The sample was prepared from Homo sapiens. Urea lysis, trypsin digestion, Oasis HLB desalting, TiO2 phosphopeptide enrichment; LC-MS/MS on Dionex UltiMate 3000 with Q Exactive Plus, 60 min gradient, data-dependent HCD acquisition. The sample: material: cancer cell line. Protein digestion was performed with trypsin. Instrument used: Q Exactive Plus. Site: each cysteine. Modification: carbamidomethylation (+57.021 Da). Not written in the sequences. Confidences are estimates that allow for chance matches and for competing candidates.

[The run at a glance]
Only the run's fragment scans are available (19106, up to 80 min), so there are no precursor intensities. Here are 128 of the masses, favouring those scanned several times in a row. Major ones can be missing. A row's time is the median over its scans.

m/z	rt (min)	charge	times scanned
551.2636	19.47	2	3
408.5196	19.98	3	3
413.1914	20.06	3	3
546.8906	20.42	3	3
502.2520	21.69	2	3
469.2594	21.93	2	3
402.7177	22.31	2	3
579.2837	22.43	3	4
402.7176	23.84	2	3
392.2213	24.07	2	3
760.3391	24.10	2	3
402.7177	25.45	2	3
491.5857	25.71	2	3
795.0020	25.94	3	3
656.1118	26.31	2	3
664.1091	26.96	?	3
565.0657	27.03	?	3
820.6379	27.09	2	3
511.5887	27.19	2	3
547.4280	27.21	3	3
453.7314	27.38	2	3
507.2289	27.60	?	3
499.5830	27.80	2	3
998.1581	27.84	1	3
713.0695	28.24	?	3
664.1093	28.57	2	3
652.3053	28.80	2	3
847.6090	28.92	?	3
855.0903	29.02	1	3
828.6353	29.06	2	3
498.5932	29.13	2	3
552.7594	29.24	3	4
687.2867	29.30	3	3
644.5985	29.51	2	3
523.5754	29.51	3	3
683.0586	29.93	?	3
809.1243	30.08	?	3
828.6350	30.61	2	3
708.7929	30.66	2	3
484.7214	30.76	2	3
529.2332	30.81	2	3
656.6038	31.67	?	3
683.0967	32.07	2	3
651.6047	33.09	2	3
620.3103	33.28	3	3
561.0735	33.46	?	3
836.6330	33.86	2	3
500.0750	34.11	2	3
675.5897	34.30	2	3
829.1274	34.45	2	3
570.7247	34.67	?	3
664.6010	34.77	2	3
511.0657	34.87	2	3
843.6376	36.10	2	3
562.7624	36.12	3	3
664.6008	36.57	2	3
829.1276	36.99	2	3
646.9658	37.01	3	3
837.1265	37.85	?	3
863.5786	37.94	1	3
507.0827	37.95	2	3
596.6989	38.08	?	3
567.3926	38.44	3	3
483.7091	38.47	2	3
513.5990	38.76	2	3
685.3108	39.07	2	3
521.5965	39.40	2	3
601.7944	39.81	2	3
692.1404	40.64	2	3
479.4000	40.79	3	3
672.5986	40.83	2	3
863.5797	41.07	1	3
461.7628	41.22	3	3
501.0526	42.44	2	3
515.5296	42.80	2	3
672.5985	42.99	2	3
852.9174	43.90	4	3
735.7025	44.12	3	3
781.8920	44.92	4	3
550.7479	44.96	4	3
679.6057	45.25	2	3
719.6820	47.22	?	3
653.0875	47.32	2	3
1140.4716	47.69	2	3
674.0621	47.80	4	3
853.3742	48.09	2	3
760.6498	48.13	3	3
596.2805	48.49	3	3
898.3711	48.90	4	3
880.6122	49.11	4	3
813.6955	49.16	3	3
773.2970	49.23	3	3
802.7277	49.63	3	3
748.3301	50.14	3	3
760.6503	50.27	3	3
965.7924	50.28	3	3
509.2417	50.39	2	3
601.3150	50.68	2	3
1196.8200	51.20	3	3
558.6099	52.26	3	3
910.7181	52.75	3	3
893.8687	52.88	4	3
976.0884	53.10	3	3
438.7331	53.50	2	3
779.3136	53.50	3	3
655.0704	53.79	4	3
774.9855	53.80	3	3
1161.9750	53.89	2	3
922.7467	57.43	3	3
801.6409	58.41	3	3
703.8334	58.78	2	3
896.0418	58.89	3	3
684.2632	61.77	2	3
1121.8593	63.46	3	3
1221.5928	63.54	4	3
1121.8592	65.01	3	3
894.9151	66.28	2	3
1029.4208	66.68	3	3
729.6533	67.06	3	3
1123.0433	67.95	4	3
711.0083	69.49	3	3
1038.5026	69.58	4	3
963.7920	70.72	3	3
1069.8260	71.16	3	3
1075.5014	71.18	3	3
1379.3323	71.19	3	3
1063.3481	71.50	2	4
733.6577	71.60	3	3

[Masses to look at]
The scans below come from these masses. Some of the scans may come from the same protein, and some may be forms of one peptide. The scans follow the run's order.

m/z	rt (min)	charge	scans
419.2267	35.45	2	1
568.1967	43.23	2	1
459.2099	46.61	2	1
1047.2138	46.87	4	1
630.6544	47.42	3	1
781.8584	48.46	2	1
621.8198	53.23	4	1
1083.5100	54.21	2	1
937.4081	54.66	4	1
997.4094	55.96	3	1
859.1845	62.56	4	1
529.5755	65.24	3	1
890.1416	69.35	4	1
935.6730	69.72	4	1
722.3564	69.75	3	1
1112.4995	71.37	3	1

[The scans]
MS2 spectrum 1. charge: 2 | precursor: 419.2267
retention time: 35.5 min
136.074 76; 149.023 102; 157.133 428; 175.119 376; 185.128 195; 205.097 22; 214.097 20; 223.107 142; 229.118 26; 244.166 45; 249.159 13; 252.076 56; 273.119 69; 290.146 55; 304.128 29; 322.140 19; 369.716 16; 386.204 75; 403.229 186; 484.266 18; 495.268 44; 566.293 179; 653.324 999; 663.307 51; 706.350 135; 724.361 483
Possible peptides:
1. LASYLDR (99%)
Identified fragments:
175.119  y1 +R
290.146  y2 +D
403.229  y3 +L
566.293  y4 +Y
653.324  y5 +S
724.361  y6 +A
185.128  b2 +LA
273.119  y2-NH3
386.204  y3-NH3
706.350  y6-H2O
157.133  a2
244.166  a3
229.118  int LD
304.128  int ASY-H2O
322.140  int ASY
136.074  imm. Y

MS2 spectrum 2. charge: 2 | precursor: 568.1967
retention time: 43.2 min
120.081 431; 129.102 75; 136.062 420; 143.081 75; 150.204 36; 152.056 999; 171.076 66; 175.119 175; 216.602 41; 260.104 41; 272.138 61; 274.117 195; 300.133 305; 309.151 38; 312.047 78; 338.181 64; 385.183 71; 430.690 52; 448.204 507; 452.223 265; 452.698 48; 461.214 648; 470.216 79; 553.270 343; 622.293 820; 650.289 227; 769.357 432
Possible peptides:
1. S(+79.97)TFS(+79.97)TNYR (55%)
2. ST(+79.97)FS(+79.97)TNYR (40%)
The peaks do not settle the modification site.
Identified fragments for the leading candidate:
175.119  y1 +R
338.181  y2 +Y
452.223  y3 +N
553.270  y4 +T
622.293  y5-H3PO4
769.357  y6-H3PO4
385.183  y6-H3PO4(2+)
171.076  b2-H3PO4
120.081  imm. F

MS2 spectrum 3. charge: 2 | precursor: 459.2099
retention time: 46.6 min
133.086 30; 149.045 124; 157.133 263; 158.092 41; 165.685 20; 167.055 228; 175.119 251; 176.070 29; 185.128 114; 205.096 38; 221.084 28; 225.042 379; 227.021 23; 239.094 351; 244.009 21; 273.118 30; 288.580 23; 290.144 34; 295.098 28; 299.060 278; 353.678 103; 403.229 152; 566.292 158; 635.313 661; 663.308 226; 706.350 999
Against scan 1, this peptide measures about 79.97 Da heavier. Shared peaks include scan 1's b2, y1, y2, y3 and y4.
Possible peptides:
1. LAS(+79.97)YLDR (99%)
Identified fragments:
175.119  y1 +R
290.144  y2 +D
403.229  y3 +L
566.292  y4 +Y
185.128  b2 +LA
158.092  y1-NH3
273.118  y2-NH3
635.313  y5-H3PO4
706.350  y6-H3PO4
353.678  y6-H3PO4(2+)
157.133  a2

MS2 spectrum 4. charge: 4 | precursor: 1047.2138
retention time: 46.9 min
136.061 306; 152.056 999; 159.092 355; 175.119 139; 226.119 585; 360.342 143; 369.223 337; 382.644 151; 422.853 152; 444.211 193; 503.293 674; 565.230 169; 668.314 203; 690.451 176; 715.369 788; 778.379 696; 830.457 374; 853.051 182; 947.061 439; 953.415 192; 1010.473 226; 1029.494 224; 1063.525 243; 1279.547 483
Possible peptides:
1. LNALNHDPTSPQWGPGPSGEQPMEGSHQGAPES(+79.97)PDSLQR (55%)
Identified fragments:
175.119  y1 +R
503.293  y4 +SLQ
715.369  y6 +PD
1279.547  y24(2+)
778.379  b7
1063.525  b10 +PTS
1010.473  y9-H3PO4
226.119  int PQ
444.211  int DSLQ
159.092  imm. W

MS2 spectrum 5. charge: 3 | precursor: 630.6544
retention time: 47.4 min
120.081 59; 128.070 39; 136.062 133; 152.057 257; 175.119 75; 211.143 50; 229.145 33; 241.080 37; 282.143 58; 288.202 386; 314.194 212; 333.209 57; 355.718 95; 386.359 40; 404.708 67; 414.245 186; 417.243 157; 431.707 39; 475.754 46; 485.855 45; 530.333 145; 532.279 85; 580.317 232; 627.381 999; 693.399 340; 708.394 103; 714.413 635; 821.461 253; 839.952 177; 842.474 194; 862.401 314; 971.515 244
Possible peptides:
1. LGSRPS(+79.97)LQEQSPLELR (90%)
2. LGS(+79.97)RPSLQEQSPLELR (10%)
The peaks do not settle the modification site.
Identified fragments for the leading candidate:
175.119  y1 +R
288.202  y2 +L
417.243  y3 +E
530.333  y4 +L
627.381  y5 +P
314.194  y5(2+)
714.413  y6 +S
842.474  y7 +Q
971.515  y8 +E
414.245  b4
839.952  y15-H3PO4(2+)
580.317  b6-H3PO4
693.399  b7-H3PO4
821.461  b8-H3PO4
475.754  b9-H3PO4(2+)
211.143  int PL

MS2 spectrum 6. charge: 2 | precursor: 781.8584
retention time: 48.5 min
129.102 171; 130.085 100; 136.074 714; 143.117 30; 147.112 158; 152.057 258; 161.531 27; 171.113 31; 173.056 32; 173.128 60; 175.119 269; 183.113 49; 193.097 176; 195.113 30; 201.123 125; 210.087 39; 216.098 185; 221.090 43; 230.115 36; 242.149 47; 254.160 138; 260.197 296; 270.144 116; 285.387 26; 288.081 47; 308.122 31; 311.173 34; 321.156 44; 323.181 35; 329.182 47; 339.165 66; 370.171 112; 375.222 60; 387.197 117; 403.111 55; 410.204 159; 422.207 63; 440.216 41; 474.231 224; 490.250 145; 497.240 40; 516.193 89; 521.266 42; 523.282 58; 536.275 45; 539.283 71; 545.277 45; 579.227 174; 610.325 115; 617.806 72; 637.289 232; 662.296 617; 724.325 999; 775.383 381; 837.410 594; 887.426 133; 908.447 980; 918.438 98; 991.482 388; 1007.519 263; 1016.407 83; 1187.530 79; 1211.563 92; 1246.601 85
Possible peptides:
1. LSS(+79.97)STVAISYSPDR (40%)
2. LSSS(+79.97)TVAISYSPDR (40%)
3. LSSST(+79.97)VAISYSPDR (20%)
The peaks do not settle the modification site.
Identified fragments for the leading candidate:
175.119  y1 +R
387.197  y3 +PD
474.231  y4 +S
637.289  y5 +Y
724.325  y6 +S
837.410  y7 +I
908.447  y8 +A
1007.519  y9 +V
201.123  b2 +LS
370.171  y3-NH3
410.204  y7-H2O(2+)
183.113  b2-H2O
270.144  b3-H3PO4
173.128  a2
143.117  int VA-CO
171.113  int VA
136.074  imm. Y

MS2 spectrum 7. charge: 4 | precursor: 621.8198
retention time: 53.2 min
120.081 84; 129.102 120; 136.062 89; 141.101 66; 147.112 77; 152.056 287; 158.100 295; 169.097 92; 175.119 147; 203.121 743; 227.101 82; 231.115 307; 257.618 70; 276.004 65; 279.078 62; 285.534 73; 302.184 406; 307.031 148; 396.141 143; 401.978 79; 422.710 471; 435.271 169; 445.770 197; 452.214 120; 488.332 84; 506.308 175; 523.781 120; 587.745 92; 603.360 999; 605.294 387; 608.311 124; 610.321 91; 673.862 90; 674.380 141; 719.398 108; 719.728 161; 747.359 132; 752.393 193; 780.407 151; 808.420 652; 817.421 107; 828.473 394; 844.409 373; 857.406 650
Possible peptides:
1. MVIQLRPGRS(+79.97)PEPDGPAPAFLR (90%)
Identified fragments:
175.119  y1 +R
435.271  y3 +FL
506.308  y4 +A
603.360  y5 +P
302.184  y5(2+)
828.473  y8 +GPA
231.115  b2 +MV
857.406  b15(2+)
808.420  b15-H3PO4(2+)
203.121  a2
141.101  int PA-CO
169.097  int PA
227.101  int PE
120.081  imm. F

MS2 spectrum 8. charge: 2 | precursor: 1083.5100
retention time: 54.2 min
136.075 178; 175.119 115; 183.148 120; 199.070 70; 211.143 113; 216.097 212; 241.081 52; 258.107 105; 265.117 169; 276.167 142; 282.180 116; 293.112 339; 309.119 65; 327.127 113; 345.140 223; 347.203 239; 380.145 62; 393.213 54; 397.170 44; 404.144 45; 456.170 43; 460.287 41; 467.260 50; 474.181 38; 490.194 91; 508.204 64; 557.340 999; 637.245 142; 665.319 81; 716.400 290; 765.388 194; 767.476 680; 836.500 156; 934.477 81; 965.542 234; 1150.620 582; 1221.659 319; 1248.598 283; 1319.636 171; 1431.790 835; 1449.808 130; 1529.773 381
Possible peptides:
1. YESQEPLAGQES(+79.97)PLPLATR (99%)
Identified fragments:
175.119  y1 +R
276.167  y2 +T
347.203  y3 +A
460.287  y4 +L
557.340  y5 +P
767.476  y7 +PL
934.477  y8 +S(+79.97)
1248.598  y11 +GQE
1319.636  y12 +A
1529.773  y14 +PL
765.388  y14(2+)
293.112  b2 +YE
380.145  b3 +S
508.204  b4 +Q
637.245  b5 +E
836.500  y8-H3PO4
965.542  y9-H3PO4
1150.620  y11-H3PO4
1221.659  y12-H3PO4
1431.790  y14-H3PO4
716.400  y14-H3PO4(2+)
490.194  b4-H2O
265.117  a2
183.148  int PL-CO
211.143  int PL
216.097  int SQ
258.107  int QE
282.180  int PLA
327.127  int ESQ-H2O
345.140  int ESQ
467.260  int PLAGQ
474.181  int ESQE
136.075  imm. Y

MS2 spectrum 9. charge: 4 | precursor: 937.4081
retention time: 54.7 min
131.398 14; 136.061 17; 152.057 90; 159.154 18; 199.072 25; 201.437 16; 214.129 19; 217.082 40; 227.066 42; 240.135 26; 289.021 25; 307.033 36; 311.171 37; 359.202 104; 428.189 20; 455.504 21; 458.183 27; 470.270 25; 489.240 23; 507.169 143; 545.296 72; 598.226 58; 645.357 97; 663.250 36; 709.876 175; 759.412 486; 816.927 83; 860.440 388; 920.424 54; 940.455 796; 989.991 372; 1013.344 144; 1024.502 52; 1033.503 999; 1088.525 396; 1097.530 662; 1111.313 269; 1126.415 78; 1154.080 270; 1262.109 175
Possible peptides:
1. RGS(+79.97)DAS(+79.97)DFDISEIQSVCSDVETVPQTHRPTPR (90%)
Identified fragments:
470.270  y4
545.296  y9(2+)
645.357  y11(2+) +TV
709.876  y12(2+) +E
759.412  y13(2+) +V
816.927  y14(2+) +D
860.440  y15(2+) +S
940.455  y16(2+) +C
989.991  y17(2+) +V
1033.503  y18(2+) +S
1097.530  y19(2+) +Q
1154.080  y20(2+) +I
1262.109  y22(2+) +SE
214.129  b2 +RG
1111.313  b9
1024.502  y18-H2O(2+)
1088.525  y19-H2O(2+)
1013.344  b9-H3PO4
507.169  b9-H3PO4(2+)
1126.415  b10-H3PO4
199.072  int SE-H2O
217.082  int SE

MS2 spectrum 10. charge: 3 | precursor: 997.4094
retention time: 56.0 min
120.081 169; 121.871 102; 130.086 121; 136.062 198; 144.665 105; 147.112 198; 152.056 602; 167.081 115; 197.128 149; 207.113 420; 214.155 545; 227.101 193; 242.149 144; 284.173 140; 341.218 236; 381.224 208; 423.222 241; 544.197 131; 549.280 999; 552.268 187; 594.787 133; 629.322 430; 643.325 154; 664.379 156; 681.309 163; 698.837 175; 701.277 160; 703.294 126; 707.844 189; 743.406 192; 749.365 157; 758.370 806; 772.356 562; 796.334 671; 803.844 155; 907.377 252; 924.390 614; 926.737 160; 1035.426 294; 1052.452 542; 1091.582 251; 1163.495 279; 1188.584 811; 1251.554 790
Possible peptides:
1. SFGTRPLS(+79.97)SGFS(+79.97)PEEAQQQDEEFEK (40%)
2. SFGTRPLSS(+79.97)GFS(+79.97)PEEAQQQDEEFEK (35%)
3. SFGTRPLS(+79.97)S(+79.97)GFSPEEAQQQDEEFEK (10%)
The peaks do not settle the modification site.
Identified fragments for the leading candidate:
147.112  y1 +K
423.222  y3 +FE
552.268  y4 +E
681.309  y5 +E
796.334  y6 +D
924.390  y7 +Q
1052.452  y8 +Q
1251.554  y10 +AQ
803.844  y13(2+) +PEE
549.280  b5
130.086  y1-NH3
907.377  y7-NH3
1035.426  y8-NH3
1163.495  y9-NH3
207.113  a2
227.101  int PE
120.081  imm. F

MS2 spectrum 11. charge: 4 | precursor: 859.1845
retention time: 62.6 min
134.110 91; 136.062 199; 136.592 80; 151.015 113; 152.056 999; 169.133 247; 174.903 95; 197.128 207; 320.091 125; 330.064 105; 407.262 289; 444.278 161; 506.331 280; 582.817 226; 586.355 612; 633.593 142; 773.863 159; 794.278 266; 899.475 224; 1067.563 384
Possible peptides:
1. VPPVLPAPLTPHGTS(+79.97)PVGPPT(+79.97)PPPAPTDPQLTK (25%)
2. VPPVLPAPLT(+79.97)PHGTSPVGPPT(+79.97)PPPAPTDPQLTK (15%)
3. VPPVLPAPLT(+79.97)PHGTS(+79.97)PVGPPTPPPAPTDPQLTK (10%)
The peaks do not settle the modification site.
Identified fragments for the leading candidate:
586.355  y5
899.475  y8 +PTD
1067.563  y10 +PA
582.817  y11(2+) +P
197.128  b2 +VP
506.331  b5 +PVL
169.133  a2
407.262  int PPVL

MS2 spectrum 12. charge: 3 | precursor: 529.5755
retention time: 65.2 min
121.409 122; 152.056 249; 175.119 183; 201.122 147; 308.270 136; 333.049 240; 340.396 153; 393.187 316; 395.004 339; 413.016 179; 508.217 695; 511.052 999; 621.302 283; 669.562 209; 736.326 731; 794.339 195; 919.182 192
Possible peptides:
1. TVQS(+79.97)LEIDLDSMR (95%)
Identified fragments:
175.119  y1 +R
393.187  y3 +SM
508.217  y4 +D
621.302  y5 +L
736.326  y6 +D
201.122  b2 +TV

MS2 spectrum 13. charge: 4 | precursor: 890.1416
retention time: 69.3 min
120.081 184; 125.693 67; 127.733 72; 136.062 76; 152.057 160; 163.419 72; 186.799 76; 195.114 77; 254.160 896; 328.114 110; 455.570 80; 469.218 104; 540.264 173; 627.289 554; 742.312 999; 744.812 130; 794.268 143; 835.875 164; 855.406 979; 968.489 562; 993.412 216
Possible peptides:
1. RPS(+79.97)QGPPARS(+79.97)PSQDFSFIEDTEILDSAMYR (35%)
2. RPSQGPPARS(+79.97)PS(+79.97)QDFSFIEDTEILDSAMYR (30%)
3. RPS(+79.97)QGPPARSPS(+79.97)QDFSFIEDTEILDSAMYR (10%)
4. RPSQGPPARS(+79.97)PSQDFS(+79.97)FIEDTEILDSAMYR (5%)
The peaks do not settle the modification site.
Identified fragments for the leading candidate:
469.218  y3 +MYR
540.264  y4 +A
627.289  y5 +S
742.312  y6 +D
855.406  y7 +L
968.489  y8 +I
254.160  b2 +RP
744.812  b13-H2O(2+)
835.875  b15-H3PO4(2+)
993.412  b17-NH3(2+)
195.114  int PP
120.081  imm. F

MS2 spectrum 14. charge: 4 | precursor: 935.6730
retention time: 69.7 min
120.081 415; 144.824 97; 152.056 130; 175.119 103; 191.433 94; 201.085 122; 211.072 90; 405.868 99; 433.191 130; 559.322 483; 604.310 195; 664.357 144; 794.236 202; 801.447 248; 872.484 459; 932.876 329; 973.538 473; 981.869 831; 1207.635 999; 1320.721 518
Possible peptides:
1. S(+79.97)RAPGPRDTDDDEEEPDPYGFIVQTAEIAEIAR (40%)
2. SRAPGPRDT(+79.97)DDDEEEPDPYGFIVQTAEIAEIAR (15%)
The peaks do not settle the modification site.
Identified fragments for the leading candidate:
175.119  y1 +R
559.322  y5
801.447  y7 +EI
872.484  y8 +A
973.538  y9 +T
981.869  b17(2+)
932.876  b17-H3PO4(2+)
201.085  int AE
120.081  imm. F

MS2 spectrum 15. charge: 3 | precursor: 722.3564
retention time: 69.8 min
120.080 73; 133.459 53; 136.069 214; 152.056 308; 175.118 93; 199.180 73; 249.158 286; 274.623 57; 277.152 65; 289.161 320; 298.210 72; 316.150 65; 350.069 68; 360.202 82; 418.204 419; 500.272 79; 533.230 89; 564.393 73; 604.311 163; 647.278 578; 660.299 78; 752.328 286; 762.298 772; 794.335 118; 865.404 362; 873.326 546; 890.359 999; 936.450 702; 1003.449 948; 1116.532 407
Possible peptides:
1. LYCSEVLAILLQDNDENR (99%)
Identified fragments:
175.118  y1 +R
289.161  y2 +N
418.204  y3 +E
533.230  y4 +D
647.278  y5 +N
762.298  y6 +D
890.359  y7 +Q
1003.449  y8 +L
1116.532  y9 +L
277.152  b2 +LY
752.328  b6
865.404  b7 +L
936.450  b8 +A
873.326  y7-NH3
249.158  a2
298.210  int LAI
316.150  int SEV

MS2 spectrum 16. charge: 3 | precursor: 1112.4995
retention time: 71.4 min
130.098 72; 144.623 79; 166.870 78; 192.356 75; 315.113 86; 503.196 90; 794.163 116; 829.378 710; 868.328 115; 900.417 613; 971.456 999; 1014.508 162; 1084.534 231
Possible peptides:
1. DSLGDFIEHYAQLGPSS(+79.97)PEQLAAGAEEGGGPR (35%)
2. DS(+79.97)LGDFIEHYAQLGPSSPEQLAAGAEEGGGPR (10%)
3. DSLGDFIEHYAQLGPS(+79.97)SPEQLAAGAEEGGGPR (10%)
4. DSLGDFIEHY(+79.97)AQLGPSSPEQLAAGAEEGGGPR (5%)
The peaks do not settle the modification site.
Identified fragments for the leading candidate:
829.378  y9
900.417  y10 +A
971.456  y11 +A
1084.534  y12 +L

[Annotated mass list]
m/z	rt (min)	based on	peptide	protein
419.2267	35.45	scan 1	LASYLDR	KRT18 (or a close relative)
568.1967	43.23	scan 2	S(+79.97)TFS(+79.97)TNYR (site uncertain)	KRT18 (or a close relative)
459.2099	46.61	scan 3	LAS(+79.97)YLDR	KRT18 (or a close relative)
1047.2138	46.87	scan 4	LNALNHDPTSPQWGPGPSGEQPMEGSHQGAPES(+79.97)PDSLQR (uncertain)	XIRP1, if the peptide is right
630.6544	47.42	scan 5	LGSRPS(+79.97)LQEQSPLELR (site uncertain)	XIRP1
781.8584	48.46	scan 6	LSS(+79.97)STVAISYSPDR (site uncertain)	MAP7D2
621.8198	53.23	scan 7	MVIQLRPGRS(+79.97)PEPDGPAPAFLR	CEP170B
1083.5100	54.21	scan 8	YESQEPLAGQES(+79.97)PLPLATR	TNKS1BP1
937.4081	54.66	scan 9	RGS(+79.97)DAS(+79.97)DFDISEIQSVCSDVETVPQTHRPTPR	DST
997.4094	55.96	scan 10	SFGTRPLS(+79.97)SGFS(+79.97)PEEAQQQDEEFEK (site uncertain)	TNKS1BP1
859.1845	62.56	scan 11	VPPVLPAPLTPHGTS(+79.97)PVGPPT(+79.97)PPPAPTDPQLTK (only a guess)	CEP170B, if the peptide is right
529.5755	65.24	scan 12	TVQS(+79.97)LEIDLDSMR	KRT18 (or a close relative)
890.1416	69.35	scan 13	RPS(+79.97)QGPPARS(+79.97)PSQDFSFIEDTEILDSAMYR (only a guess)	TNKS1BP1, if the peptide is right
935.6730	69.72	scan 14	S(+79.97)RAPGPRDTDDDEEEPDPYGFIVQTAEIAEIAR (only a guess)	CEP170B, if the peptide is right
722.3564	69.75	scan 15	LYCSEVLAILLQDNDENR	CTNNBL1
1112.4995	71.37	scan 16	DSLGDFIEHYAQLGPSS(+79.97)PEQLAAGAEEGGGPR (only a guess)	PURB, if the peptide is right

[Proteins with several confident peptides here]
- Scans 1, 2, 3 and 12: 3 peptides of Keratin, type I cytoskeletal 18 (KRT18, P05783). These scans cover residues 7-14, 91-97 and 302-314 of its 430 residues.
- Scans 8 and 10: 2 peptides of 182 kDa tankyrase-1-binding protein (TNKS1BP1, Q9C0C2). These scans cover residues 590-608 and 976-1000 of its 1729 residues. Scan 13 may belong here too.